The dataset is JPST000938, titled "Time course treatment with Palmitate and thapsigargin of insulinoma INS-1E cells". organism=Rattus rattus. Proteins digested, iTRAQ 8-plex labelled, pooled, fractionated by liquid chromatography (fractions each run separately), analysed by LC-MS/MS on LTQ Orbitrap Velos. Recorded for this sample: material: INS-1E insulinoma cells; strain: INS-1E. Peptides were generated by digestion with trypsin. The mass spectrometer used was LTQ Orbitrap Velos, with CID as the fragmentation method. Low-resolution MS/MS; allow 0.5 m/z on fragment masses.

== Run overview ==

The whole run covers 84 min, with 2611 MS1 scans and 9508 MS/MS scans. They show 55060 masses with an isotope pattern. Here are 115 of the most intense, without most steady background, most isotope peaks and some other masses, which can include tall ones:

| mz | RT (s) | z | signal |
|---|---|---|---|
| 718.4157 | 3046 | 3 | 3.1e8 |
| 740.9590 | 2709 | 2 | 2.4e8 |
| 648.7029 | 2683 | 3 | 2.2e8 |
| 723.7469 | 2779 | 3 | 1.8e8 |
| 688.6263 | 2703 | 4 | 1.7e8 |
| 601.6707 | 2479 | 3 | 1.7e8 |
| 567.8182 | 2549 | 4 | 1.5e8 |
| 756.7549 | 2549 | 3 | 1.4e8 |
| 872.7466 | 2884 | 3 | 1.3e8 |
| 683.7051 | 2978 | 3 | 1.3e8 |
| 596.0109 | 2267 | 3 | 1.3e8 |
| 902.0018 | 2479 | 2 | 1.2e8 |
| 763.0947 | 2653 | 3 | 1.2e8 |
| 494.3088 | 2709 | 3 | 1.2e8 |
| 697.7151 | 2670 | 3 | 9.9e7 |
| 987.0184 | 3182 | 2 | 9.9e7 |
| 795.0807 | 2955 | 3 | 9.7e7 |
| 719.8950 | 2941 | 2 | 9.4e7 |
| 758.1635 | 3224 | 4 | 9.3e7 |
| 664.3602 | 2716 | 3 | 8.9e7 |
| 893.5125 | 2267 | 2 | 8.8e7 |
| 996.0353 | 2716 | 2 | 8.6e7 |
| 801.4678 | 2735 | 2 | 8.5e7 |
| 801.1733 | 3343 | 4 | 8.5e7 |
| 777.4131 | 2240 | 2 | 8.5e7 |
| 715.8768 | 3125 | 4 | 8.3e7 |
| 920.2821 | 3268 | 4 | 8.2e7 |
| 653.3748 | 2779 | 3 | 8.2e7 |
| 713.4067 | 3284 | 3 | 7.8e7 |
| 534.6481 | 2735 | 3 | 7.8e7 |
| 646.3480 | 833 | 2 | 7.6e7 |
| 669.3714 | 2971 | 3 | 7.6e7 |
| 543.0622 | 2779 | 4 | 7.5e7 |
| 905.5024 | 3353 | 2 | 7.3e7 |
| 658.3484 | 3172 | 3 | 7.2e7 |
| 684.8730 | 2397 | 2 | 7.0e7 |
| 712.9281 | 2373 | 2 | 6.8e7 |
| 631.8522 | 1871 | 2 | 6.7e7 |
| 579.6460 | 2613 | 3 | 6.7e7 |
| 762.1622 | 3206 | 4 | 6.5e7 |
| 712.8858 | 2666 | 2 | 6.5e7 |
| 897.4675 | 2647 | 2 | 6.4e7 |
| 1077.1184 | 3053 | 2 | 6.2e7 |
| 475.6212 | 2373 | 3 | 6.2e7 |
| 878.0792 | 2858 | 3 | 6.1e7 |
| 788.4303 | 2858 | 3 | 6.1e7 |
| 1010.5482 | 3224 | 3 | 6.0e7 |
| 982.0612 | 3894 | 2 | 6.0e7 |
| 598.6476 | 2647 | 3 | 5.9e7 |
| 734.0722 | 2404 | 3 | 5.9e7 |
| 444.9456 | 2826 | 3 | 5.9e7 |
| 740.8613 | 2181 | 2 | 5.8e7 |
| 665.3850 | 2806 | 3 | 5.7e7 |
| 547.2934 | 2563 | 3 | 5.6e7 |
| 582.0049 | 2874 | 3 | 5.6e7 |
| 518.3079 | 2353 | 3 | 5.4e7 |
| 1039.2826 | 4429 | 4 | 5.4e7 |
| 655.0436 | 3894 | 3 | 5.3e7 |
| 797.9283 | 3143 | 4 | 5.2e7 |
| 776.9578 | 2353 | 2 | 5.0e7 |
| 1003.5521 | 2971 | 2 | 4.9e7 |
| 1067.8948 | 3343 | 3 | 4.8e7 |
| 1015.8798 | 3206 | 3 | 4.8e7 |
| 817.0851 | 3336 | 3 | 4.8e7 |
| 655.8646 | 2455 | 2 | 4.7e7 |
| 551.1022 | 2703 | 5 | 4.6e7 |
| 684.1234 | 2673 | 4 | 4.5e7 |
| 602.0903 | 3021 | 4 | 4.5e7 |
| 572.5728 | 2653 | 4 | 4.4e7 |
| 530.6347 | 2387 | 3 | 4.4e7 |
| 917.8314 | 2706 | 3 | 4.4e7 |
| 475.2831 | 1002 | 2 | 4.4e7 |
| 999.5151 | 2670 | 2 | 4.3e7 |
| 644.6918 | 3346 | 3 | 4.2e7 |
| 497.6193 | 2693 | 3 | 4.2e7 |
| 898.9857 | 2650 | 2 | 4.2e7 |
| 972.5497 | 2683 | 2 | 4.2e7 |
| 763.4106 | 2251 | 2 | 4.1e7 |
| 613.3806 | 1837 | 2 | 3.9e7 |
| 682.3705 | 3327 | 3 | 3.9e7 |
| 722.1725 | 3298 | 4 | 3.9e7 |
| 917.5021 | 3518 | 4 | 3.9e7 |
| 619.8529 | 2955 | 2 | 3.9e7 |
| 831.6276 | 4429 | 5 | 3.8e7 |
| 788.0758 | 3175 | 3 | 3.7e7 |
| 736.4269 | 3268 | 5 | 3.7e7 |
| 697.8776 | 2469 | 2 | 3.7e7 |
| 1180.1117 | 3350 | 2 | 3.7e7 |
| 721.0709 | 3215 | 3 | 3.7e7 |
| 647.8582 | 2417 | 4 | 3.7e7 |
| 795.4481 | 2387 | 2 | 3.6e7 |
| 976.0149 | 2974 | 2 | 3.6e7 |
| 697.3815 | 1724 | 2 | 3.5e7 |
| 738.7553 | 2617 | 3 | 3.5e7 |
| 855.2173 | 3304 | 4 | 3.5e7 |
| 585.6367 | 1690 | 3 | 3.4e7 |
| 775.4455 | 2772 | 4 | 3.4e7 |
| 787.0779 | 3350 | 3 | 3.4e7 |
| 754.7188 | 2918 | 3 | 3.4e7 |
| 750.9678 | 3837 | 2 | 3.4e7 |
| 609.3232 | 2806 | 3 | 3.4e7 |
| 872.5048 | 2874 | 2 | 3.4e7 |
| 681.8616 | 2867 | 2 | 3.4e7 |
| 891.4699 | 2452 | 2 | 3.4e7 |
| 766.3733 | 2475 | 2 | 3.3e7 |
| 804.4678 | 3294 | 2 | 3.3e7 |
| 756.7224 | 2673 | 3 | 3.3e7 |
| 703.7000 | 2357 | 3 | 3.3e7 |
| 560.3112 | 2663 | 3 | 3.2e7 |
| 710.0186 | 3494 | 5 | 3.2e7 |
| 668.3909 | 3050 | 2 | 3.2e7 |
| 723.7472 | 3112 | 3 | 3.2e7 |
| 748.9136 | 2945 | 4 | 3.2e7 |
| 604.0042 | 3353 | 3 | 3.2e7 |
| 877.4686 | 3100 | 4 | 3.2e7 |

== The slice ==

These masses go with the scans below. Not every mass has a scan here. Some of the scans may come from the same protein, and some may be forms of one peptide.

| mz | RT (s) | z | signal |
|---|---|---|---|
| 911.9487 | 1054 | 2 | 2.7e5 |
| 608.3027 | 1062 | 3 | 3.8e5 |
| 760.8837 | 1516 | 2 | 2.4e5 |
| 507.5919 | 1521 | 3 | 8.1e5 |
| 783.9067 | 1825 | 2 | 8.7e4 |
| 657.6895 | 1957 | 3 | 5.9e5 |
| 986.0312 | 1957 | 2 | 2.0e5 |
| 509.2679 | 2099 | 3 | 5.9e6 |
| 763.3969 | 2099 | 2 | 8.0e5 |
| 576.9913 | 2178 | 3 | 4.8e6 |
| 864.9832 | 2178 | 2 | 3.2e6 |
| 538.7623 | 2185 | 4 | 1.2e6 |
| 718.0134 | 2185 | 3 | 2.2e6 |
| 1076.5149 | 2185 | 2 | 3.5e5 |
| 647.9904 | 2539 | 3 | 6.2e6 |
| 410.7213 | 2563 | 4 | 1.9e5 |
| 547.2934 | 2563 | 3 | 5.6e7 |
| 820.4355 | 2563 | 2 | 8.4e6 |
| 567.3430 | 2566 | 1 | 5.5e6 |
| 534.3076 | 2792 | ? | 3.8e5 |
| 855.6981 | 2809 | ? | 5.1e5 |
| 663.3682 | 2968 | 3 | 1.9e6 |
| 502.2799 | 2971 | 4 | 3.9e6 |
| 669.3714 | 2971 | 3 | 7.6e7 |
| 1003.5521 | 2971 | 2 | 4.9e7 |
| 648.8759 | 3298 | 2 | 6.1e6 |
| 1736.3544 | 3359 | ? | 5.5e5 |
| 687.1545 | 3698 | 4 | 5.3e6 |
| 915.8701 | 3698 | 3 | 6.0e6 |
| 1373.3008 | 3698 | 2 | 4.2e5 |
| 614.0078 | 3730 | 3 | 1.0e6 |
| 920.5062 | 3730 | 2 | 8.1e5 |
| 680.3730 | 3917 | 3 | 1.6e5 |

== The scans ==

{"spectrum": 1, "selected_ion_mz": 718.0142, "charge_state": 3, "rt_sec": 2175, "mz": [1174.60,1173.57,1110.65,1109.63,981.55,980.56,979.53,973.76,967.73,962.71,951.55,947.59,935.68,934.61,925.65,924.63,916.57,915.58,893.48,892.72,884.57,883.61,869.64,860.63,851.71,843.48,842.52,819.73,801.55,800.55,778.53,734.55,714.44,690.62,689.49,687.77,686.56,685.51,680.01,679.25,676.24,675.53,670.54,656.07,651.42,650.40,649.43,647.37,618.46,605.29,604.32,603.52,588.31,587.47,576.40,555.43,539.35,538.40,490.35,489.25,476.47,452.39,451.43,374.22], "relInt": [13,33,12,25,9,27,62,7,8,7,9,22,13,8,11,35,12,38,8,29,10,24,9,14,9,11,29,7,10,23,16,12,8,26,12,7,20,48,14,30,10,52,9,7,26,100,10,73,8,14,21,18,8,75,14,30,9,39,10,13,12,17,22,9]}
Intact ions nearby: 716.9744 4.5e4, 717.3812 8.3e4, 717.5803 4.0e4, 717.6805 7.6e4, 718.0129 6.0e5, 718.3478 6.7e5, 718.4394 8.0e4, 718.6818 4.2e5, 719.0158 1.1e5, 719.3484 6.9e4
What each peak is: 451.43 y1 +K(itraq8), 538.40 y2 +S, 685.51 y3 +F, 800.55 y4 +D, 947.59 y5 +M(ox), 1173.57 y7 +PE, 587.47 y7(2+), 656.07 y8(2+) +H, 714.44 b3 +(itraq8)-FM(ox)D, 842.52 b4 +Q, 979.53 b5 +H, 603.52 b7(2+) +PE, 734.55 b9(2+) +M(ox)D, 851.71 b11(2+) +FS, 951.55 a5, 539.35 y2+i, 686.56 y3+i, 801.55 y4+i, 843.48 b4+i, 980.56 b5+i, 1174.60 y7+i
Sequences that fit: {"(itraq8)-FM(ox)DQHPEM(ox)DFSK(itraq8)": 0.99}

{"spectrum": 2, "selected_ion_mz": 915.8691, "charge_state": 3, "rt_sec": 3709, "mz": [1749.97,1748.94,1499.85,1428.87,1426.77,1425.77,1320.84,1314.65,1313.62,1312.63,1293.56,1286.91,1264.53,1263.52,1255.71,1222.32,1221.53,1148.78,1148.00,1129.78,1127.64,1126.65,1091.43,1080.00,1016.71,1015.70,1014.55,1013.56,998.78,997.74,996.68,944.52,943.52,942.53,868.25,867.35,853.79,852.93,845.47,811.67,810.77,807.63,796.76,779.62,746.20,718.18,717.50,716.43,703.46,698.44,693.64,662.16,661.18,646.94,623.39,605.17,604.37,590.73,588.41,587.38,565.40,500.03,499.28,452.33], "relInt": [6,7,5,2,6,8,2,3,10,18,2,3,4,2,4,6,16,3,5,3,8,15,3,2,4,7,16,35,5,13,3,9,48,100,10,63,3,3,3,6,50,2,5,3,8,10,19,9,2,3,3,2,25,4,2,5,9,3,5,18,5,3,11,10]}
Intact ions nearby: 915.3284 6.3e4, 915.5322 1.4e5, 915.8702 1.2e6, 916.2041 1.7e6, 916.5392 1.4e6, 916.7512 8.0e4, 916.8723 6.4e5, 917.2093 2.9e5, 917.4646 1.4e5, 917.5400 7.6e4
What each peak is: 587.38 y5, 716.43 y6 +E, 845.47 y7 +E, 942.53 y8 +P, 1013.56 y9 +A, 1126.65 y10 +L, 1255.71 y11 +E, 1312.63 y12 +G, 1425.77 y13 +I, 1748.94 y16 +PLL, 1091.43 y17(2+) +K(itraq8), 1148.00 y18(2+) +L, 452.33 b1 +(itraq8)-F, 565.40 b2 +L, 997.74 b3 +K(itraq8), 604.37 b5(2+) +PL, 1320.84 b6 +L, 661.18 b6(2+), 717.50 b7(2+) +I, 746.20 b8(2+) +G, 810.77 b9(2+) +E, 867.35 b10(2+) +L, 698.44 y6-H2O, 588.41 y5+i, 943.52 y8+i, 998.78 b3+i, 1014.55 y9+i, 1127.64 y10+i, 1313.62 y12+i, 1426.77 y13+i, 1749.97 y16+i
Sequences that fit: {"(itraq8)-FLK(itraq8)PLLIGELAPEEPSLDR": 0.99}

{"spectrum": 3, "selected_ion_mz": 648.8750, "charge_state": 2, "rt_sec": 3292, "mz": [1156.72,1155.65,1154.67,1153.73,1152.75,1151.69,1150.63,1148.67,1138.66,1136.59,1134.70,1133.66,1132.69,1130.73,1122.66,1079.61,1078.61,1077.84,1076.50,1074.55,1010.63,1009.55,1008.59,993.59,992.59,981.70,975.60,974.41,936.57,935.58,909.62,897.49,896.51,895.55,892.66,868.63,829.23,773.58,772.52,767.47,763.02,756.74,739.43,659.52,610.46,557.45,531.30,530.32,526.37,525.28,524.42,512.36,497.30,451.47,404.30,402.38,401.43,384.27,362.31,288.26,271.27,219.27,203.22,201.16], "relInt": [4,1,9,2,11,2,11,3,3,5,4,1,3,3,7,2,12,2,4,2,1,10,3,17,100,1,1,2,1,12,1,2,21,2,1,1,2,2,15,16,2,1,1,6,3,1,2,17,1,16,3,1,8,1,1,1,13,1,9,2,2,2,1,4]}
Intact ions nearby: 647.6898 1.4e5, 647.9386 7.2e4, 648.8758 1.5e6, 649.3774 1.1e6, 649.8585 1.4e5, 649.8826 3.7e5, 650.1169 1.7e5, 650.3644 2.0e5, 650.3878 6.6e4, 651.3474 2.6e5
What each peak is: 288.26 y2 +LR, 401.43 y3 +L, 530.32 y4 +E, 659.52 y5 +E, 772.52 y6 +L, 935.58 y7 +Y, 362.31 b1 +(itraq8)-G, 525.28 b2 +Y, 767.47 b4 +LE, 896.51 b5 +E, 1009.55 b6 +L, 1122.66 b7 +L, 992.59 b6-NH3, 497.30 a2, 610.46 a3, 402.38 y3+i, 526.37 b2+i, 531.30 y4+i, 773.58 y6+i, 897.49 b5+i, 936.57 y7+i, 993.59 b6-NH3+i, 1010.63 b6+i
Sequences that fit: {"(itraq8)-GYLEELLR": 0.99}

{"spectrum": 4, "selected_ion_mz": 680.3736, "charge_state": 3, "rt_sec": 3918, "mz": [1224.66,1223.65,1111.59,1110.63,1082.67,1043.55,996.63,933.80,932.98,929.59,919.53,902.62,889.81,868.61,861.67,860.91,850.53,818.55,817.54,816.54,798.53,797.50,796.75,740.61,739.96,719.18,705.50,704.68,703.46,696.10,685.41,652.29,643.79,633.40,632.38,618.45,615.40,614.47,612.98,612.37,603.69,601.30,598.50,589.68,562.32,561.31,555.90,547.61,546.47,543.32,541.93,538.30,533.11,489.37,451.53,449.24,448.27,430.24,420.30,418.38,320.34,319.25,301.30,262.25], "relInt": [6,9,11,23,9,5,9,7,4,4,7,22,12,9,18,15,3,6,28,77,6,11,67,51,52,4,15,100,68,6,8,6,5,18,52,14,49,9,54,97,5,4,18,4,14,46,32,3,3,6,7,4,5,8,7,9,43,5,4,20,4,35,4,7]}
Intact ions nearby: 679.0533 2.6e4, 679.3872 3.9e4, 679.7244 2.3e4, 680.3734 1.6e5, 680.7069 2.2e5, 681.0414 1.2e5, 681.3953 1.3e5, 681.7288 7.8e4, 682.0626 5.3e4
What each peak is: 262.25 y2 +SR, 319.25 y3 +G, 448.27 y4 +E, 561.31 y5 +I, 632.38 y6 +A, 703.46 y7 +A, 816.54 y8 +L, 929.59 y9 +I, 1043.55 y10 +N, 418.38 b1 +(itraq8)-I, 489.37 b2 +A, 618.45 b3 +E, 868.61 b5 +SY, 996.63 b6 +Q, 1110.63 b7 +N, 555.90 b7(2+), 1223.65 b8 +I, 612.37 b8(2+), 704.68 b10(2+) +LA, 739.96 b11(2+) +A, 796.75 b12(2+) +I, 860.91 b13(2+) +E, 889.81 b14(2+) +G, 932.98 b15(2+) +S, 301.30 y3-H2O, 430.24 y4-H2O, 543.32 y5-H2O, 614.47 y6-H2O, 615.40 y6-NH3, 685.41 y7-H2O, 850.53 b5-H2O, 1082.67 a7, 449.24 y4+i, 562.32 y5+i, 633.40 y6+i, 817.54 y8+i, 1111.59 b7+i, 1224.66 b8+i
Sequences that fit: {"(itraq8)-IAESYQNILAAIEGSR": 0.99}

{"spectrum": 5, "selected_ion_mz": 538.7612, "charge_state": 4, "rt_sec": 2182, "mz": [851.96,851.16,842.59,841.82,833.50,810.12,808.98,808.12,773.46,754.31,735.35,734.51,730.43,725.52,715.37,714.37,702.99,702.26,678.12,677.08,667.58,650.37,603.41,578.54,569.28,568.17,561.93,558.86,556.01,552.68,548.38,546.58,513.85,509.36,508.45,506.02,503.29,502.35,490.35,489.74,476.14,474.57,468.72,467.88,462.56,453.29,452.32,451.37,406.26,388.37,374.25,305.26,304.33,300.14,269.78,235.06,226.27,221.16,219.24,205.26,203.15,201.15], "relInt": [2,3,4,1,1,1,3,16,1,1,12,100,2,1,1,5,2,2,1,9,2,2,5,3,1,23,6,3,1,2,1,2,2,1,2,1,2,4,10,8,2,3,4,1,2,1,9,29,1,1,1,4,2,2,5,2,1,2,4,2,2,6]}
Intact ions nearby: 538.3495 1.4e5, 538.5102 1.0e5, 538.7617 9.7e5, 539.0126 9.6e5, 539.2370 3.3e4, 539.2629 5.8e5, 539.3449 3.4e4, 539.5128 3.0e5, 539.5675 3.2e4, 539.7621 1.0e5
Same neutral mass as scan 1, at another charge and at about the same time. The peaks in common include that scan's b3, b7(2+), b9(2+) and y1.
What each peak is: 451.37 y1 +K(itraq8), 269.78 y2(2+) +S, 714.37 b3 +(itraq8)-FM(ox)D, 490.35 b5(2+) +QH, 603.41 b7(2+) +PE, 677.08 b8(2+) +M(ox), 734.51 b9(2+) +D, 808.12 b10(2+) +F, 715.37 b3+i
Sequences that fit: {"(itraq8)-FM(ox)DQHPEM(ox)DFSK(itraq8)": 0.99}

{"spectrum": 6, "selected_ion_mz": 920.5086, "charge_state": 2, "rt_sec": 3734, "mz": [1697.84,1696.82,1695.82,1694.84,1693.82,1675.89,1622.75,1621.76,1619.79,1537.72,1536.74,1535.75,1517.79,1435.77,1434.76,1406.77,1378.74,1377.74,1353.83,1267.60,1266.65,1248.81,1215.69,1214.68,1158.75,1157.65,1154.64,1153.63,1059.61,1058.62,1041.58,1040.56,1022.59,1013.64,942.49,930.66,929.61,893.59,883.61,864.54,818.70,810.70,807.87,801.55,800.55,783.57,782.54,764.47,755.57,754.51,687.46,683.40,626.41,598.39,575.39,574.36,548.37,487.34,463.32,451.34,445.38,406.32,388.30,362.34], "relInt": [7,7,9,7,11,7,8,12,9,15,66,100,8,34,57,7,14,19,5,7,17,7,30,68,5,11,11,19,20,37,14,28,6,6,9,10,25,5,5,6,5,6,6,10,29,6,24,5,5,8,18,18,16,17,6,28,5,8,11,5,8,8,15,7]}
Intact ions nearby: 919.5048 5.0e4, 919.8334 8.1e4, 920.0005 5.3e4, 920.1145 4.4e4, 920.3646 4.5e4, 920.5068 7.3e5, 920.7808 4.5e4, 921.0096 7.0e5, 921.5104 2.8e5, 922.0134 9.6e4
What each peak is: 487.34 y4, 574.36 y5 +S, 687.46 y6 +I, 800.55 y7 +L, 929.61 y8 +E, 1058.62 y9 +E, 1157.65 y10 +V, 1214.68 y11 +G, 1377.74 y12 +Y, 1434.76 y13 +G, 406.32 b1 +(itraq8)-T, 463.32 b2 +G, 626.41 b3 +Y, 683.40 b4 +G, 1040.56 b7 +VEE, 1153.63 b8 +L, 1266.65 b9 +I, 1353.83 b10 +S, 445.38 b2-H2O, 764.47 b5-H2O, 893.59 b6-H2O, 1022.59 b7-H2O, 1248.81 b9-H2O, 1406.77 b11-H2O, 598.39 a3, 754.51 a5, 883.61 a6, 782.54 b5 or y7-H2O, 575.39 y5+i, 801.55 y7+i, 930.66 y8+i, 1059.61 y9+i, 1154.64 b8+i, 1158.75 y10+i, 1215.69 y11+i, 1267.60 b9+i, 1378.74 y12+i, 1435.77 y13+i
Sequences that fit: {"(itraq8)-TGYGVEELISALQR": 0.99}

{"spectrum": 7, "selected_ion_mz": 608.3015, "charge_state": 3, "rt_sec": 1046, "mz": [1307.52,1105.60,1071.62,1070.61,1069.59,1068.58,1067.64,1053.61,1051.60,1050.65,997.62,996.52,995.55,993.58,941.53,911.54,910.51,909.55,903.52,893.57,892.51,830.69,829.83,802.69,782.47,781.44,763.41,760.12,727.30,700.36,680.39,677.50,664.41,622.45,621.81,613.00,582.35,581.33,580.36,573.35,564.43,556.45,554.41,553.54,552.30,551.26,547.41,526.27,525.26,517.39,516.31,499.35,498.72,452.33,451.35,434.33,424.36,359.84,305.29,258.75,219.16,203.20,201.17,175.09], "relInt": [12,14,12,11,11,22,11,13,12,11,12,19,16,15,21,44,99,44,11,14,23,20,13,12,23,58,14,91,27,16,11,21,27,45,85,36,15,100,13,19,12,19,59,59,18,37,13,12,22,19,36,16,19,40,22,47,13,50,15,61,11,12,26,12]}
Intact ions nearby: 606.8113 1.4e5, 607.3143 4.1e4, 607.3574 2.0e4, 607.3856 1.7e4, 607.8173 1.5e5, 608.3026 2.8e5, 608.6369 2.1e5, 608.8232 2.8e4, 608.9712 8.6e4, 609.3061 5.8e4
What each peak is: 175.09 y1 +R, 516.31 y4 +GQR, 258.75 y4(2+), 359.84 y6(2+) +SD, 573.35 y10(2+), 621.81 y11(2+) +P, 452.33 b1 +(itraq8)-F, 581.33 b2 +E, 903.52 b5 +PPQ, 1105.60 b7 +SD, 553.54 b7(2+), 1307.52 b9 +SD, 499.35 y4-NH3, 677.50 y12-H2O(2+), 424.36 a1, 582.35 b2+i
Sequences that fit: {"(itraq8)-FEPPQSDSDGQRR": 0.99}

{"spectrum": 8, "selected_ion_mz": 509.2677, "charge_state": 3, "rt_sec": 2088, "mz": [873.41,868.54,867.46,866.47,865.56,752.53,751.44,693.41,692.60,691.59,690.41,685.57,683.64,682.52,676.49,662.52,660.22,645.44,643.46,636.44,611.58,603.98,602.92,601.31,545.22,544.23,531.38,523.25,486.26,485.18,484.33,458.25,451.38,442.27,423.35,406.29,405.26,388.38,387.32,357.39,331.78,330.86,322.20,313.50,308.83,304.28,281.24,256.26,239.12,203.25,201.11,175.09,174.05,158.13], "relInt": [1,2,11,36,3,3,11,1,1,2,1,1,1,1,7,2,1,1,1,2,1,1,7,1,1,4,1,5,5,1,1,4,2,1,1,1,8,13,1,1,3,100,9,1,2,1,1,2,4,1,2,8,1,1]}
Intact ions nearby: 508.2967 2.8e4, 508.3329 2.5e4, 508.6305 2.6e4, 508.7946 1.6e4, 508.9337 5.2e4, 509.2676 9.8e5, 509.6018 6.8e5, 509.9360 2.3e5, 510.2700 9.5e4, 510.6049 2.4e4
What each peak is: 175.09 y1 +R, 405.26 y3 +TE, 330.86 y5(2+) +VR, 388.38 y6(2+) +D, 523.25 b1 +(itraq8)-W(diox), 751.44 b3 +ID, 866.47 b4 +D, 676.49 b8(2+), 602.92 b7-H2O(2+), 406.29 y3+i, 752.53 b3+i, 867.46 b4+i
Sequences that fit: {"(itraq8)-W(diox)IDDVRTER": 0.90}

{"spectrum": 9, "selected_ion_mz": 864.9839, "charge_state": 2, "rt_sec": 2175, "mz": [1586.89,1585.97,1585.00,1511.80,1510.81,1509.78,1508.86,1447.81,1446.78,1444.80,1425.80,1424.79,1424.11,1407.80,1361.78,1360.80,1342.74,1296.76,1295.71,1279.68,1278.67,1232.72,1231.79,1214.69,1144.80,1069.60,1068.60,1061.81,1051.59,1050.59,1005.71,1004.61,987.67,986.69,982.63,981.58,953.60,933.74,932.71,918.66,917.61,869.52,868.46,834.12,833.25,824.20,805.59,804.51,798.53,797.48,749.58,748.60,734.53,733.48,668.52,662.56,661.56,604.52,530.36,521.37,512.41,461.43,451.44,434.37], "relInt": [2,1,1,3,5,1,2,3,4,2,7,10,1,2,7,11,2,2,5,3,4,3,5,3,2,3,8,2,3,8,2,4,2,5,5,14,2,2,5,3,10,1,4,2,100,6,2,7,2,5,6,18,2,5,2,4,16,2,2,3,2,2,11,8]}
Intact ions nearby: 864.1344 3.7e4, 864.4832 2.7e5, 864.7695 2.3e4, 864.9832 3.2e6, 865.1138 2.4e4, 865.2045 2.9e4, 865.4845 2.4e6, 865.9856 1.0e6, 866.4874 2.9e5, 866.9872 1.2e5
What each peak is: 451.44 y1 +K(itraq8), 661.56 y3 +PL, 748.60 y4 +S, 932.71 y6 +AI, 1061.81 y7 +E, 1295.71 y9 +SM(ox), 521.37 b2 +(itraq8)-ES, 797.48 b4 +M(ox)E, 868.46 b5 +A, 981.58 b6 +I, 1068.60 b7 +S, 1278.67 b9 +PL, 1050.59 b7-H2O, 953.60 a6, 662.56 y3+i, 749.58 y4+i, 798.53 b4+i, 869.52 b5+i, 933.74 y6+i, 982.63 b6+i, 1069.60 b7+i, 1279.68 b9+i, 1296.76 y9+i
Sequences that fit: {"(itraq8)-ESM(ox)EAISPLK(itraq8)": 0.99}

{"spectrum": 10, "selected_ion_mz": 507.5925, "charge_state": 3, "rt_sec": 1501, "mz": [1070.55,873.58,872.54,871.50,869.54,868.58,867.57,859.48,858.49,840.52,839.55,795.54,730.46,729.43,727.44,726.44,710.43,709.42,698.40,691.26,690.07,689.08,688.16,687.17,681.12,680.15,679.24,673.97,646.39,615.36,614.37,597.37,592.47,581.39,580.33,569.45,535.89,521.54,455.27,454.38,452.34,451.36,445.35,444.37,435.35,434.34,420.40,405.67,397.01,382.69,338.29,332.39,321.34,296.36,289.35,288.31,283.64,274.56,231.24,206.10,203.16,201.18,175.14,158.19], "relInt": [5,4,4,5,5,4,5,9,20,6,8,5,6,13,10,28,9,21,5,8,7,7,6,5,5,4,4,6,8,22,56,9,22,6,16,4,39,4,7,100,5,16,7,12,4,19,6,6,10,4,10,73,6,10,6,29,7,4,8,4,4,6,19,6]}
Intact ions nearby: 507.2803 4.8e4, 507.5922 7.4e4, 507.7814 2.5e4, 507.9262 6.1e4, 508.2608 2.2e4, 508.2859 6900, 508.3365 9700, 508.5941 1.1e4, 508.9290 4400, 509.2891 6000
What each peak is: 175.14 y1 +R, 338.29 y2 +Y, 451.36 y3 +L, 614.37 y4 +Y, 729.43 y5 +D, 858.49 y6 +E, 231.24 b1(2+) +(itraq8)-R, 332.39 b3(2+) +SD, 397.01 b4(2+) +E, 454.38 b5(2+) +D, 1070.55 b6 +Y, 535.89 b6(2+), 592.47 b7(2+) +L, 673.97 b8(2+) +Y, 158.19 y1-NH3, 434.34 y3-NH3, 597.37 y4-NH3, 646.39 b3-NH3, 435.35 y3-NH3+i, 452.34 y3+i, 615.36 y4+i, 730.46 y5+i, 859.48 y6+i
Sequences that fit: {"(itraq8)-RSDEDYLYR": 0.99}

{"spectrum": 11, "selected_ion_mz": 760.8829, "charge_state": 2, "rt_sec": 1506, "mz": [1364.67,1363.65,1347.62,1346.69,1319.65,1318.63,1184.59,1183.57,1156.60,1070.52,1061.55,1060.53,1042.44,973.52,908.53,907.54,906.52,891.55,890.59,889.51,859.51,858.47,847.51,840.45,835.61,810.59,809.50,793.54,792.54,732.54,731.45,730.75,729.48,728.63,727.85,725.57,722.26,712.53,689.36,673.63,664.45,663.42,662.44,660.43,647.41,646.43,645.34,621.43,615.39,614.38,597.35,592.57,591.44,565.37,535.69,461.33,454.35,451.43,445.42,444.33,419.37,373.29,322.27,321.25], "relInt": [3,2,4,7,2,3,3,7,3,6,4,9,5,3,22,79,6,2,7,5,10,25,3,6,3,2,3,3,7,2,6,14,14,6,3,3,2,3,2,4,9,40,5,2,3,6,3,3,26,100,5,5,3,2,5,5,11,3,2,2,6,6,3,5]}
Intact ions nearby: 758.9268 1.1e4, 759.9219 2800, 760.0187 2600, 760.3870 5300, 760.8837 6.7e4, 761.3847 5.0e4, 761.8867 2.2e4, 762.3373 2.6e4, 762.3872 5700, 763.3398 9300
Same neutral mass as scan 10, at another charge and at about the same time. Shared peaks include that scan's b5(2+), b6, y3, y4, y5 and y6.
What each peak is: 451.43 y3 +LYR, 614.38 y4 +Y, 729.48 y5 +D, 858.47 y6 +E, 973.52 y7 +D, 1060.53 y8 +S, 461.33 b1 +(itraq8)-R, 663.42 b3 +SD, 792.54 b4 +E, 907.54 b5 +D, 454.35 b5(2+), 1070.52 b6 +Y, 1183.57 b7 +L, 1346.69 b8 +Y, 321.25 y2-NH3, 597.35 y4-NH3, 840.45 y6-H2O, 645.34 b3-H2O, 646.43 b3-NH3, 889.51 b5-H2O, 615.39 y4+i, 647.41 b3-NH3+i, 664.45 b3+i, 793.54 b4+i, 859.51 y6+i, 908.53 b5+i, 1061.55 y8+i, 1184.59 b7+i, 1347.62 b8+i
Sequences that fit: {"(itraq8)-RSDEDYLYR": 0.99}

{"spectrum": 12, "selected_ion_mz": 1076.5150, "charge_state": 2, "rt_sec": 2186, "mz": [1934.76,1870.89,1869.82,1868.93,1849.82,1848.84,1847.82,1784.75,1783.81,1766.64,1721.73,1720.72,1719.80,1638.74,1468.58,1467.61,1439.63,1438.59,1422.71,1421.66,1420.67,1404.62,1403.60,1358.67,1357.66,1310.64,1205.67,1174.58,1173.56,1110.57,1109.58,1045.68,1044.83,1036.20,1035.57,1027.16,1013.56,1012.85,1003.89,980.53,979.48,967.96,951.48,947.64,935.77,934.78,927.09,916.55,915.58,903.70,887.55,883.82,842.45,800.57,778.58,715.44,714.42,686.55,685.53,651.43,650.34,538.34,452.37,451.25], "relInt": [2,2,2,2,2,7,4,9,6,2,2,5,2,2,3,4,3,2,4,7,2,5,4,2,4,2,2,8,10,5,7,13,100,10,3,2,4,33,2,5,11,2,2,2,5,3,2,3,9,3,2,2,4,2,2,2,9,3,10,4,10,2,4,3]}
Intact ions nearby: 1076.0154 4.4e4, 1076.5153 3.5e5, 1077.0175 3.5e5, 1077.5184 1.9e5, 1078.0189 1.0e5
Same neutral mass as scan 1, at another charge and at about the same time. Recurring here: that scan's b3, b4, b5, y1, y2, y3, y4 and y7.
What each peak is: 451.25 y1 +K(itraq8), 538.34 y2 +S, 685.53 y3 +F, 800.57 y4 +D, 1173.56 y7 +PEM(ox), 1310.64 y8 +H, 1438.59 y9 +Q, 452.37 b1 +(itraq8)-F, 714.42 b3 +M(ox)D, 842.45 b4 +Q, 979.48 b5 +H, 1205.67 b7 +PE, 1467.61 b9 +M(ox)D, 1420.67 y9-H2O, 1421.66 y9-NH3, 951.48 a5, 1439.63 a9, 686.55 y3+i, 715.44 b3+i, 980.53 b5+i, 1174.58 y7+i, 1422.71 y9-NH3+i, 1468.58 b9+i
Sequences that fit: {"(itraq8)-FM(ox)DQHPEM(ox)DFSK(itraq8)": 0.99}

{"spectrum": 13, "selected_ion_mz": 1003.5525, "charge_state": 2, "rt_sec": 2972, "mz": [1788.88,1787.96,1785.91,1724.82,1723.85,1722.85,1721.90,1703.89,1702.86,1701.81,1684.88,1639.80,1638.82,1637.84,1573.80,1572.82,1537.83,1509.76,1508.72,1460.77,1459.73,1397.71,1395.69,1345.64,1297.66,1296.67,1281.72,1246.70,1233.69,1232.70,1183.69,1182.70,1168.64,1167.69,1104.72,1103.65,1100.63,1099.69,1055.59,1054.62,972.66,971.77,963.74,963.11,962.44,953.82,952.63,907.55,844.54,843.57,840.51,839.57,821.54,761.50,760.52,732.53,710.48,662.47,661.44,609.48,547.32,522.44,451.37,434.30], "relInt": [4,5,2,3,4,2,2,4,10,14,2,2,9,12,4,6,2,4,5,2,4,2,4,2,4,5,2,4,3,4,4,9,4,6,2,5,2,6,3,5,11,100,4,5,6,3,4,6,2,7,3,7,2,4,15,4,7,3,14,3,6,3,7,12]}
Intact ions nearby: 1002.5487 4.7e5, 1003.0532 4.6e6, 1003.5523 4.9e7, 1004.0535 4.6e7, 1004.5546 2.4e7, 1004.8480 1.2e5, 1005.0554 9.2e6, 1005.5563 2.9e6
What each peak is: 451.37 y1 +K(itraq8), 522.44 y2 +A, 609.48 y3 +S, 710.48 y4 +T, 839.57 y5 +E, 952.63 y6 +I, 1099.69 y7 +F, 1246.70 y8 +M(ox), 1459.73 y10 +NV, 1572.82 y11 +L, 434.30 b1 +(itraq8)-E, 547.32 b2 +L, 661.44 b3 +N, 760.52 b4 +V, 907.55 b5 +M(ox), 1054.62 b6 +F, 1167.69 b7 +I, 1296.67 b8 +E, 1397.71 b9 +T, 821.54 y5-H2O, 1537.83 b11-H2O, 732.53 a4, 662.47 b3+i, 761.50 b4+i, 840.51 y5+i, 1055.59 b6+i, 1100.63 y7+i, 1168.64 b7+i, 1297.66 b8+i, 1460.77 y10+i, 1573.80 y11+i
Sequences that fit: {"(itraq8)-ELNVM(ox)FIETSAK(itraq8)": 0.99}

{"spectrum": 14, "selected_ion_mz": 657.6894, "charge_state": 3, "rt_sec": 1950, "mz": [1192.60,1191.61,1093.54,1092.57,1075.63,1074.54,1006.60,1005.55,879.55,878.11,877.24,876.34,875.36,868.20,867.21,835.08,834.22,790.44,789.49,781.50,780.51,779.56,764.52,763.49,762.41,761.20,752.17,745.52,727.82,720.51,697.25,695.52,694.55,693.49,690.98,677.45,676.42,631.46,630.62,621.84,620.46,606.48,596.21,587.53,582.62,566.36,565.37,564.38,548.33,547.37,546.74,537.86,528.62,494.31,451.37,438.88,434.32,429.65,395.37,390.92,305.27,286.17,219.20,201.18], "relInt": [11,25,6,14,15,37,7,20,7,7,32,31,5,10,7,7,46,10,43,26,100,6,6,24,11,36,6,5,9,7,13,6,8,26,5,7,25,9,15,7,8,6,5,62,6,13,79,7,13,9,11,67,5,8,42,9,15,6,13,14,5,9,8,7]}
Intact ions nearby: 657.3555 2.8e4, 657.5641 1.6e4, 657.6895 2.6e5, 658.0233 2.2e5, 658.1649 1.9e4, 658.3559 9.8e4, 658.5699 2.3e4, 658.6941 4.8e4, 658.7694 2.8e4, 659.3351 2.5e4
What each peak is: 451.37 y1 +K(itraq8), 565.37 y2 +N, 693.49 y3 +Q, 780.51 y4 +S, 390.92 y4(2+), 879.55 y5 +V, 434.32 b1 +(itraq8)-E, 676.42 b3 +NQ, 789.49 b4 +L, 395.37 b4(2+), 438.88 b5(2+) +S, 1005.55 b6 +E, 1092.57 b7 +S, 546.74 b7(2+), 1191.61 b8 +V, 761.20 b11(2+) +SQN, 763.49 y4-NH3, 494.31 b6-H2O(2+), 1074.54 b7-H2O, 537.86 b7-H2O(2+), 587.53 b8-H2O(2+), 548.33 b2 or y7(2+), 566.36 y2+i, 677.45 b3+i, 694.55 y3+i, 764.52 y4-NH3+i, 781.50 y4+i, 790.44 b4+i, 1006.60 b6+i, 1075.63 b7-H2O+i, 1093.54 b7+i, 1192.60 b8+i
Sequences that fit: {"(itraq8)-ENQLSESVSQNK(itraq8)": 0.99}

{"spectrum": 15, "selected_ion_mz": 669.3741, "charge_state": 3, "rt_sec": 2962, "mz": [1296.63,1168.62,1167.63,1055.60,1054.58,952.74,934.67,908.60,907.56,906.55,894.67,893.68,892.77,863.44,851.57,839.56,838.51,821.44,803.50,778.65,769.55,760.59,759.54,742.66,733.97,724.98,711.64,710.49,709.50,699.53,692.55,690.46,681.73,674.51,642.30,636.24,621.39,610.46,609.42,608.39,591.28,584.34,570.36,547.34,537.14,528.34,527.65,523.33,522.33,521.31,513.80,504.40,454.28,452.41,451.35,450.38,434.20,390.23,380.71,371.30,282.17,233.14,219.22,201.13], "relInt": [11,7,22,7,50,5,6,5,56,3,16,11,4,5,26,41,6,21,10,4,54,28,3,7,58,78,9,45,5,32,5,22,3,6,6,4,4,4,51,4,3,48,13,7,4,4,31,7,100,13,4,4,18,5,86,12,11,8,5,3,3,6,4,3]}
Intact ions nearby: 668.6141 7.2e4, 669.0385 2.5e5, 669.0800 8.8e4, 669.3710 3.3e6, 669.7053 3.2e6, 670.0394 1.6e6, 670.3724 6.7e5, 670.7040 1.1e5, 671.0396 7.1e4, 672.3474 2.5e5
The same neutral mass as scan 13, at another charge and at about the same time. The peaks in common include scan 13's b7, b8, y1, y2, y3, y4, y5 and y6.
What each peak is: 451.35 y1 +K(itraq8), 522.33 y2 +A, 609.42 y3 +S, 710.49 y4 +T, 839.56 y5 +E, 952.74 y6 +I, 434.20 b1 +(itraq8)-E, 547.34 b2 +L, 760.59 b4 +NV, 907.56 b5 +M(ox), 454.28 b5(2+), 1054.58 b6 +F, 527.65 b6(2+), 1167.63 b7 +I, 584.34 b7(2+), 1296.63 b8 +E, 699.53 b9(2+) +T, 504.40 y2-H2O, 692.55 y4-H2O, 821.44 y5-H2O, 690.46 b9-H2O(2+), 733.97 b10-H2O(2+), 769.55 b11-H2O(2+), 452.41 y1+i, 523.33 y2+i, 610.46 y3+i, 711.64 y4+i, 908.60 b5+i, 1055.60 b6+i, 1168.62 b7+i
Sequences that fit: {"(itraq8)-ELNVM(ox)FIETSAK(itraq8)": 0.99}

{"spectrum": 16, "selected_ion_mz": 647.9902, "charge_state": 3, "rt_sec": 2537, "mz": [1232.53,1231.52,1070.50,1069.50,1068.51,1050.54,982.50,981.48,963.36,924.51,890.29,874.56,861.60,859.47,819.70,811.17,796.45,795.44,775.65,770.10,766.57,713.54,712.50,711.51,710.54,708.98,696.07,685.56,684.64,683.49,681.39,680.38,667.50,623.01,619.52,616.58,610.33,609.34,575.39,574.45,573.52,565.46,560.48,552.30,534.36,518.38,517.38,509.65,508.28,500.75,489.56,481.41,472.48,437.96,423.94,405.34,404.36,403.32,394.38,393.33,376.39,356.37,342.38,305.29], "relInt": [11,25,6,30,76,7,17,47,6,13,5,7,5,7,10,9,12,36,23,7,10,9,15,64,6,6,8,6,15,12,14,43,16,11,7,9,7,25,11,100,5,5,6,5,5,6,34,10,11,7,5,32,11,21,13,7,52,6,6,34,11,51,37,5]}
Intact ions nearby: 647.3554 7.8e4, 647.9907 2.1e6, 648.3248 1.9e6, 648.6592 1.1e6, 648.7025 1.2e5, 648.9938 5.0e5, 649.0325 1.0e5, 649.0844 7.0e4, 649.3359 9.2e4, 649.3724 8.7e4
What each peak is: 393.33 y3 +AFR, 508.28 y4 +D, 609.34 y5 +T, 680.38 y6 +A, 795.44 y7 +D, 924.51 y8 +E, 981.48 y9 +G, 1068.51 y10 +S, 1231.52 y11 +Y, 616.58 y11(2+), 770.10 y14(2+) +IGH, 404.36 b1 +(itraq8)-V, 517.38 b2 +I, 711.51 b4 +GH, 356.37 b4(2+), 874.56 b5 +Y, 437.96 b5(2+), 481.41 b6(2+) +S, 509.65 b7(2+) +G, 667.50 b10(2+) +EDA, 775.65 b12(2+) +TD, 811.17 b13(2+) +A, 1050.54 y10-H2O, 565.46 b8-H2O(2+), 623.01 b9-H2O(2+), 708.98 b11-H2O(2+), 766.57 b12-H2O(2+), 376.39 a1, 489.56 a2, 683.49 a4, 574.45 b3 or b8(2+), 394.38 y3+i, 405.34 b1+i, 518.38 b2+i, 610.33 y5+i, 681.39 y6+i, 712.50 b4+i, 796.45 y7+i, 982.50 y9+i, 1069.50 y10+i, 1232.53 y11+i
Sequences that fit: {"(itraq8)-VIGHYSGEDATDAFR": 0.99}

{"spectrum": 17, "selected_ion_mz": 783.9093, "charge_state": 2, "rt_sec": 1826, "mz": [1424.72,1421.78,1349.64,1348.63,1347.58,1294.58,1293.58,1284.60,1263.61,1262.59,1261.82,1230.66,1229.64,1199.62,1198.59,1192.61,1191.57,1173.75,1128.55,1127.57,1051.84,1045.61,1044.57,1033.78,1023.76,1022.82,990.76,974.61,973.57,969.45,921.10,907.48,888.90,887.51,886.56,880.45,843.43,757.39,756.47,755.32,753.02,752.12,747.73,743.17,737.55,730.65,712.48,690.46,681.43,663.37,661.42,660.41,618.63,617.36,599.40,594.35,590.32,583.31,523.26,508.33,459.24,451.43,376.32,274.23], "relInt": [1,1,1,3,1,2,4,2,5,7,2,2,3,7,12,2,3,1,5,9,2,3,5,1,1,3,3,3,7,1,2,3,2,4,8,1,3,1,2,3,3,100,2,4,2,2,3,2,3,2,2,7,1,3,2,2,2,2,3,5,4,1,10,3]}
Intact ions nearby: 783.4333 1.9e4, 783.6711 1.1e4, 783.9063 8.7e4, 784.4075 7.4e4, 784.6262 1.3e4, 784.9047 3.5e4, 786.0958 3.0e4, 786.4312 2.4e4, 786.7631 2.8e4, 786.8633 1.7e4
What each peak is: 274.23 y2 +VR, 660.41 y6, 886.56 y8 +PE, 973.57 y9 +S, 1044.57 y10 +A, 1191.57 y11 +M(ox), 376.32 b1 +(itraq8)-A, 523.26 b2 +M(ox), 594.35 b3 +A, 681.43 b4 +S, 907.48 b6 +PE, 1293.58 b10, 663.37 b4-H2O, 661.42 y6+i, 887.51 y8+i, 974.61 y9+i, 1045.61 y10+i, 1192.61 y11+i, 1294.58 b10+i
Sequences that fit: {"(itraq8)-AM(ox)ASPESGLEVR": 0.99}

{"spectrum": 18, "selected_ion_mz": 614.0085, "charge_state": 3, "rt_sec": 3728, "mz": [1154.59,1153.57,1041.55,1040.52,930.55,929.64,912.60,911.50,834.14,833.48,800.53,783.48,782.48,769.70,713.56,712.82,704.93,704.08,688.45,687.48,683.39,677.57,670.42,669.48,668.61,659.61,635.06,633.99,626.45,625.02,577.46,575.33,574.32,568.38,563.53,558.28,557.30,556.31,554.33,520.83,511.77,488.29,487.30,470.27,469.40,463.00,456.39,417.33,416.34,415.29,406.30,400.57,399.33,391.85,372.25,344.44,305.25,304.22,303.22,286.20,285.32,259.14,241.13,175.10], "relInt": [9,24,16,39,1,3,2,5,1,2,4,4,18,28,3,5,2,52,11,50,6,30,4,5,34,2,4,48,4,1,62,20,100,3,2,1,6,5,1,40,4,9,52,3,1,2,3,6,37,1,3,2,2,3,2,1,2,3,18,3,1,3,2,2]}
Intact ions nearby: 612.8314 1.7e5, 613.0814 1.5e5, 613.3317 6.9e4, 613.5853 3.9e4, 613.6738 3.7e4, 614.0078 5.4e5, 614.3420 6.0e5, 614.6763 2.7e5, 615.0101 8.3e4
Same neutral mass as scan 6, at another charge and at about the same time. Shared peaks include scan 6's b4, b7, b8, y4, y5, y6, y7 and y8.
What each peak is: 175.10 y1 +R, 303.22 y2 +Q, 416.34 y3 +L, 487.30 y4 +A, 574.32 y5 +S, 687.48 y6 +I, 800.53 y7 +L, 929.64 y8 +E, 406.30 b1 +(itraq8)-T, 626.45 b3 +GY, 683.39 b4 +G, 782.48 b5 +V, 911.50 b6 +E, 1040.52 b7 +E, 520.83 b7(2+), 1153.57 b8 +L, 577.46 b8(2+), 633.99 b9(2+) +I, 677.57 b10(2+) +S, 712.82 b11(2+) +A, 769.70 b12(2+) +L, 286.20 y2-NH3, 399.33 y3-NH3, 470.27 y4-NH3, 556.31 y5-H2O, 557.30 y5-NH3, 511.77 b7-H2O(2+), 568.38 b8-H2O(2+), 668.61 b10-H2O(2+), 704.08 b11-H2O(2+), 417.33 y3+i, 488.29 y4+i, 558.28 y5-NH3+i, 575.33 y5+i, 688.45 y6+i, 912.60 b6+i, 930.55 y8+i, 1041.55 b7+i, 1154.59 b8+i
Sequences that fit: {"(itraq8)-TGYGVEELISALQR": 0.99}

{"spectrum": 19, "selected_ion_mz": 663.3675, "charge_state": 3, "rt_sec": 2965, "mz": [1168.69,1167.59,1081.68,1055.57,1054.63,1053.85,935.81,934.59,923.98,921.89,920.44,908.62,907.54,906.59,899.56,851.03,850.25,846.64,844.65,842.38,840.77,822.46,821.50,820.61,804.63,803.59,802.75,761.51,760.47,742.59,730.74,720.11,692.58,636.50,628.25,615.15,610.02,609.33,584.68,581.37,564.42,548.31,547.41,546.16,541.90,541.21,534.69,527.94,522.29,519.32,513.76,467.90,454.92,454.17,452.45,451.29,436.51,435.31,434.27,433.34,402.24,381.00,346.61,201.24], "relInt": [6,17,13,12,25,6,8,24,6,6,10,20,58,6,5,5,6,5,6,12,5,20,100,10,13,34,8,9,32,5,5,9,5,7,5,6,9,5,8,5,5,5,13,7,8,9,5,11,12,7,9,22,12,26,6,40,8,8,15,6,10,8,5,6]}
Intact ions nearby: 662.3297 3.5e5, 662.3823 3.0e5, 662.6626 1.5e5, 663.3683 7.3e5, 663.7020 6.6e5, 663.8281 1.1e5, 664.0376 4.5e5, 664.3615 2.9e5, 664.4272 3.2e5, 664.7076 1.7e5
Relative to scan 13, this peptide measures about 18.01 Da lighter. Shared peaks include scan 13's b2, b4, b5, b6, b7, y1, y2 and y3. Moved by the same mass: that scan's y4 to 692.58, y5 to 821.50, y6 to 934.59, y7 to 1081.68.
What each peak is: 451.29 y1 +K(itraq8), 522.29 y2 +A, 609.33 y3 +S, 692.58 y4 +T(-h2o), 821.50 y5 +E, 934.59 y6 +I, 467.90 y6(2+), 1081.68 y7 +F, 541.21 y7(2+), 615.15 y8(2+) +M(ox), 434.27 b1 +(itraq8)-E, 547.41 b2 +L, 760.47 b4 +NV, 381.00 b4(2+), 907.54 b5 +M(ox), 1054.63 b6 +F, 527.94 b6(2+), 1167.59 b7 +I, 433.34 y1-H2O, 803.59 y5-H2O, 452.45 y1+i, 548.31 b2+i, 761.51 b4+i, 804.63 y5-H2O+i, 822.46 y5+i, 908.62 b5+i, 1055.57 b6+i, 1168.69 b7+i
Sequences that fit: {"(itraq8)-ELNVM(ox)FIET(-h2o)SAK(itraq8)": 0.80, "(itraq8)-ELNVM(ox)FIE(-h2o)TSAK(itraq8)": 0.05, "other": 0.15}

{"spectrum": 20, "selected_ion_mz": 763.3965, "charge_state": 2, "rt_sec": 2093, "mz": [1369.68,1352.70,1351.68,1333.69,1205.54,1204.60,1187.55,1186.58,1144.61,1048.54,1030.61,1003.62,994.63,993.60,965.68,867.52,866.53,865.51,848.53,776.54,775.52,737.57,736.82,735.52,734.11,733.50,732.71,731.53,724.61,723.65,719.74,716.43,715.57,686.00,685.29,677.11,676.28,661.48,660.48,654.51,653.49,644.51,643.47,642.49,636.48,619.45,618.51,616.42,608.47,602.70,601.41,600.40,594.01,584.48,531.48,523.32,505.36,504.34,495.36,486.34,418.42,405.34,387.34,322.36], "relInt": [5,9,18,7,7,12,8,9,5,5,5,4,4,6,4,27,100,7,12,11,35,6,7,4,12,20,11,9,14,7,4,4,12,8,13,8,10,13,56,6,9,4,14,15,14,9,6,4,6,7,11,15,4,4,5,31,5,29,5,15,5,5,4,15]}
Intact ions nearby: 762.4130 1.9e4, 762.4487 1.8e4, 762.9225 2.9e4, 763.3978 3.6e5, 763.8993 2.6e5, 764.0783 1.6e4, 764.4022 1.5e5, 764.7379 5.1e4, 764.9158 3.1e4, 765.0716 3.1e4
The same neutral mass as scan 8, in a different charge state and at about the same time. Shared peaks include that scan's b1, b4 and y3.
What each peak is: 405.34 y3 +TER, 660.48 y5 +VR, 775.52 y6 +D, 1003.62 y8 +ID, 523.32 b1 +(itraq8)-W(diox), 636.48 b2 +I, 866.53 b4 +DD, 965.68 b5 +V, 1351.68 b8 +RTE, 387.34 y3-H2O, 642.49 y5-H2O, 618.51 b2-H2O, 619.45 b2-NH3, 733.50 b3-H2O, 848.53 b4-H2O, 1333.69 b8-H2O, 495.36 a1, 608.47 a2, 661.48 y5+i, 776.54 y6+i, 867.52 b4+i, 1352.70 b8+i
Sequences that fit: {"(itraq8)-W(diox)IDDVRTER": 0.90}

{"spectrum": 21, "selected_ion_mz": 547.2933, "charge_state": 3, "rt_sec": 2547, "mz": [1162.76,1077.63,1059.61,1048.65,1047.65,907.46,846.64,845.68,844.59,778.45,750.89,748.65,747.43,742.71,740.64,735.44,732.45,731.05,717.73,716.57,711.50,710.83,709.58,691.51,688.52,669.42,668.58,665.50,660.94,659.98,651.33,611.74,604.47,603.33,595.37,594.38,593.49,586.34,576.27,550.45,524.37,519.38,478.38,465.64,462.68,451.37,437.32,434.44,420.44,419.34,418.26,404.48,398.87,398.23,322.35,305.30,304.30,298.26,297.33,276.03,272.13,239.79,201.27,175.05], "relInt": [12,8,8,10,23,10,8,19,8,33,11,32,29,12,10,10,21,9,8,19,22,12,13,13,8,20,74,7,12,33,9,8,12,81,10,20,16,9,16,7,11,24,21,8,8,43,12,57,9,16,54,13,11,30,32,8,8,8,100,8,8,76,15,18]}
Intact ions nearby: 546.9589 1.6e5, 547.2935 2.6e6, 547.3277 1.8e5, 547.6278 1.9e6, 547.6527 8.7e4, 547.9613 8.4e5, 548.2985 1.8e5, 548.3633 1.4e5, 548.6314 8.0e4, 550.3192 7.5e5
What each peak is: 175.05 y1 +R, 322.35 y2 +F, 478.38 y3 +R, 239.79 y3(2+), 593.49 y4 +D, 297.33 y4(2+), 398.23 y6(2+) +SD, 462.68 y7(2+) +E, 519.38 y8(2+) +L, 611.74 y10(2+) +QG, 418.26 b1 +(itraq8)-L, 603.33 b3 +QG, 716.57 b4 +L, 845.68 b5 +E, 1047.65 b7 +SD, 524.37 b7(2+), 1162.76 b8 +D, 659.98 b9(2+) +R, 304.30 y2-H2O, 586.34 b3-NH3, 688.52 a4, 419.34 b1+i, 604.47 b3+i, 717.73 b4+i, 846.64 b5+i, 1048.65 b7+i
Sequences that fit: {"(itraq8)-LQGLESDDRFR": 0.99}

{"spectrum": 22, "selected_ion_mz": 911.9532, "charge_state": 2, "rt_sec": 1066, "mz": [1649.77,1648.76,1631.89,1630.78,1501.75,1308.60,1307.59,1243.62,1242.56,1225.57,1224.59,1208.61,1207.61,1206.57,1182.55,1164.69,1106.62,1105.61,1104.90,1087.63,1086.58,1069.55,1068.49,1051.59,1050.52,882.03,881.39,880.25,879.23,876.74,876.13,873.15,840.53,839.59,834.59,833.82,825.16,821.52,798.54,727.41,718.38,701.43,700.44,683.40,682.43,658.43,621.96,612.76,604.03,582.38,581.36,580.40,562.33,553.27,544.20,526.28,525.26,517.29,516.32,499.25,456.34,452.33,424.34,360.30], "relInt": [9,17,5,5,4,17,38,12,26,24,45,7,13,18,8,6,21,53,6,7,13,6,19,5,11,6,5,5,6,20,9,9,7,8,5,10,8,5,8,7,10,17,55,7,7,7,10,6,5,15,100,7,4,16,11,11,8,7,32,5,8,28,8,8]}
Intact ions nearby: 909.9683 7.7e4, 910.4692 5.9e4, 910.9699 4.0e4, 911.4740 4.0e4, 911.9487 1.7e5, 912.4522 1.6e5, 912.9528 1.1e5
The same neutral mass as scan 7, in a different charge state and at about the same time. The peaks in common include scan 7's b1, b2, b7, b9, y4 and y11(2+).
What each peak is: 516.32 y4, 718.38 y6 +SD, 1242.56 y11, 621.96 y11(2+), 452.33 b1 +(itraq8)-F, 581.36 b2 +E, 1105.61 b7, 1307.59 b9 +SD, 1648.76 b12 +GQR, 825.16 b12(2+), 499.25 y4-NH3, 1224.59 y11-H2O, 612.76 y11-H2O(2+), 1630.78 b12-H2O, 424.34 a1, 553.27 a2, 1164.69 a8, 517.29 y4+i, 582.38 b2+i, 1106.62 b7+i, 1243.62 y11+i, 1308.60 b9+i, 1649.77 b12+i
Sequences that fit: {"(itraq8)-FEPPQSDSDGQRR": 0.99}

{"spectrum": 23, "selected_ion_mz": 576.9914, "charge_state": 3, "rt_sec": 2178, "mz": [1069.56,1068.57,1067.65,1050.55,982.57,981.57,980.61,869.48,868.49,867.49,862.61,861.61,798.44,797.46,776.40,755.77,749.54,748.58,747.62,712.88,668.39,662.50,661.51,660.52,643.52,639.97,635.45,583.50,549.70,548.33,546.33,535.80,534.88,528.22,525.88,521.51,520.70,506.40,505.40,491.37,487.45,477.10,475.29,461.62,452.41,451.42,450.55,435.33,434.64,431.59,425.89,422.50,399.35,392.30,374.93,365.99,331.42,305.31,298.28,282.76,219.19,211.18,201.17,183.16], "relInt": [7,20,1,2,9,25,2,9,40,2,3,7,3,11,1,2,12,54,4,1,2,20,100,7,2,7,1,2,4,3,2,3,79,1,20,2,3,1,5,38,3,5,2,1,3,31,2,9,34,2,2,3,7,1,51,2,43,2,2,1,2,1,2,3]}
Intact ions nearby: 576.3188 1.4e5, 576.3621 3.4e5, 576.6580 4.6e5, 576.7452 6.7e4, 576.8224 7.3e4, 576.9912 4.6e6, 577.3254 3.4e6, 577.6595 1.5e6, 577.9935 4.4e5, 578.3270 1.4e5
Same neutral mass as scan 9, in a different charge state and at about the same time. Shared peaks include that scan's b4, b5, b6, b7, y1, y3 and y4.
What each peak is: 451.42 y1 +K(itraq8), 661.51 y3 +PL, 331.42 y3(2+), 748.58 y4 +S, 374.93 y4(2+), 861.61 y5 +I, 431.59 y5(2+), 797.46 b4, 868.49 b5 +A, 434.64 b5(2+), 981.57 b6 +I, 491.37 b6(2+), 1068.57 b7 +S, 534.88 b7(2+), 422.50 y5-H2O(2+), 425.89 b5-H2O(2+), 525.88 b7-H2O(2+), 452.41 y1+i, 662.50 y3+i, 749.54 y4+i, 798.44 b4+i, 862.61 y5+i, 869.48 b5+i, 982.57 b6+i, 1069.56 b7+i
Sequences that fit: {"(itraq8)-ESM(ox)EAISPLK(itraq8)": 0.99}

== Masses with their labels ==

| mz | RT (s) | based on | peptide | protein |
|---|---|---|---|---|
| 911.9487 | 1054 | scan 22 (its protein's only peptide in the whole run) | (itraq8)-FEPPQSDSDGQRR | U2surp (rests on one peptide) |
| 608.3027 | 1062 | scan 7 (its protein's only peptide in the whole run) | (itraq8)-FEPPQSDSDGQRR | U2surp (rests on one peptide) |
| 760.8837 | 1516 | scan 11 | (itraq8)-RSDEDYLYR | Por |
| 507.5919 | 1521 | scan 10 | (itraq8)-RSDEDYLYR | Por |
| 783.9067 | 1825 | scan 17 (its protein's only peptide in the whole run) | (itraq8)-AM(ox)ASPESGLEVR | Dvl3 (rests on one peptide) |
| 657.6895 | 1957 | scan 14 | (itraq8)-ENQLSESVSQNK(itraq8) | Rundc3b |
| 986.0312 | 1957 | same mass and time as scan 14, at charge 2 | (itraq8)-ENQLSESVSQNK(itraq8) | Rundc3b |
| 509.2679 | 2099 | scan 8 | (itraq8)-W(diox)IDDVRTER | Rab6a |
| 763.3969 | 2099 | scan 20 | (itraq8)-W(diox)IDDVRTER | Rab6a |
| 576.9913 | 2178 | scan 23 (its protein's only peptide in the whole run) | (itraq8)-ESM(ox)EAISPLK(itraq8) | Actl6a (rests on one peptide) |
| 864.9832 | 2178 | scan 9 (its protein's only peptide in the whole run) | (itraq8)-ESM(ox)EAISPLK(itraq8) | Actl6a (rests on one peptide) |
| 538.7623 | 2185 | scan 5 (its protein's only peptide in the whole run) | (itraq8)-FM(ox)DQHPEM(ox)DFSK(itraq8) | Nudc (rests on one peptide) |
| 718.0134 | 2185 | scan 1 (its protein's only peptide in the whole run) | (itraq8)-FM(ox)DQHPEM(ox)DFSK(itraq8) | Nudc (rests on one peptide) |
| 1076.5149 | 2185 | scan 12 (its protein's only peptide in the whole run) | (itraq8)-FM(ox)DQHPEM(ox)DFSK(itraq8) | Nudc (rests on one peptide) |
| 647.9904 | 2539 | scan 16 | (itraq8)-VIGHYSGEDATDAFR | Fads2 |
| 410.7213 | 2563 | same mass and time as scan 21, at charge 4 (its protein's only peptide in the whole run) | (itraq8)-LQGLESDDRFR | Prdx4 (rests on one peptide) |
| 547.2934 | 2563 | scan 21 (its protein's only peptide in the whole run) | (itraq8)-LQGLESDDRFR | Prdx4 (rests on one peptide) |
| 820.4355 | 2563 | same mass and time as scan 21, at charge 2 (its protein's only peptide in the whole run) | (itraq8)-LQGLESDDRFR | Prdx4 (rests on one peptide) |
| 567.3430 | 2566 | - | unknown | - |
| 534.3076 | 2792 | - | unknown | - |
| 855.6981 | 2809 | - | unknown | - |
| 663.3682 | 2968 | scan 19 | (itraq8)-ELNVM(ox)FIET(-h2o)SAK(itraq8) (site uncertain) | Rab6a |
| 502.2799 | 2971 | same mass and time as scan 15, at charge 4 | (itraq8)-ELNVM(ox)FIETSAK(itraq8) | Rab6a |
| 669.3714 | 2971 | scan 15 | (itraq8)-ELNVM(ox)FIETSAK(itraq8) | Rab6a |
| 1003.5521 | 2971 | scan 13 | (itraq8)-ELNVM(ox)FIETSAK(itraq8) | Rab6a |
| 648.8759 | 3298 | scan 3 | (itraq8)-GYLEELLR | Rundc3b |
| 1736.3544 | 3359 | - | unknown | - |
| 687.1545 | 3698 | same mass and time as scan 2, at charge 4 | (itraq8)-FLK(itraq8)PLLIGELAPEEPSLDR | Fads2 |
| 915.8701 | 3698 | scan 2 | (itraq8)-FLK(itraq8)PLLIGELAPEEPSLDR | Fads2 |
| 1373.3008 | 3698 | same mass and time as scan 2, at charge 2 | (itraq8)-FLK(itraq8)PLLIGELAPEEPSLDR | Fads2 |
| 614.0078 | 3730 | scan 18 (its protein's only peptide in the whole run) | (itraq8)-TGYGVEELISALQR | Noa1 (rests on one peptide) |
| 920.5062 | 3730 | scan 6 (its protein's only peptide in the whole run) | (itraq8)-TGYGVEELISALQR | Noa1 (rests on one peptide) |
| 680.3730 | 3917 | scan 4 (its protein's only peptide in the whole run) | (itraq8)-IAESYQNILAAIEGSR | Ext1 (rests on one peptide) |

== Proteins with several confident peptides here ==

- Scans 2 and 16: 2 peptides of Acyl-CoA 6-desaturase (Fads2, Q9Z122, Rattus norvegicus). These scans cover residues 59-73 and 85-103 of its 444 residues.
- Scans 3 and 14: 2 peptides of RUN domain-containing protein 3B (Rundc3b, Q3B7K9, Rattus norvegicus). These scans cover residues 263-270 and 273-284 of its 403 residues.
- Scans 8, 13, 15, 19 and 20: 2 peptides of Ras-related protein Rab-6A (Rab6a, Q9WVB1, Rattus norvegicus). These scans cover residues 107-115 and 147-158 of its 208 residues.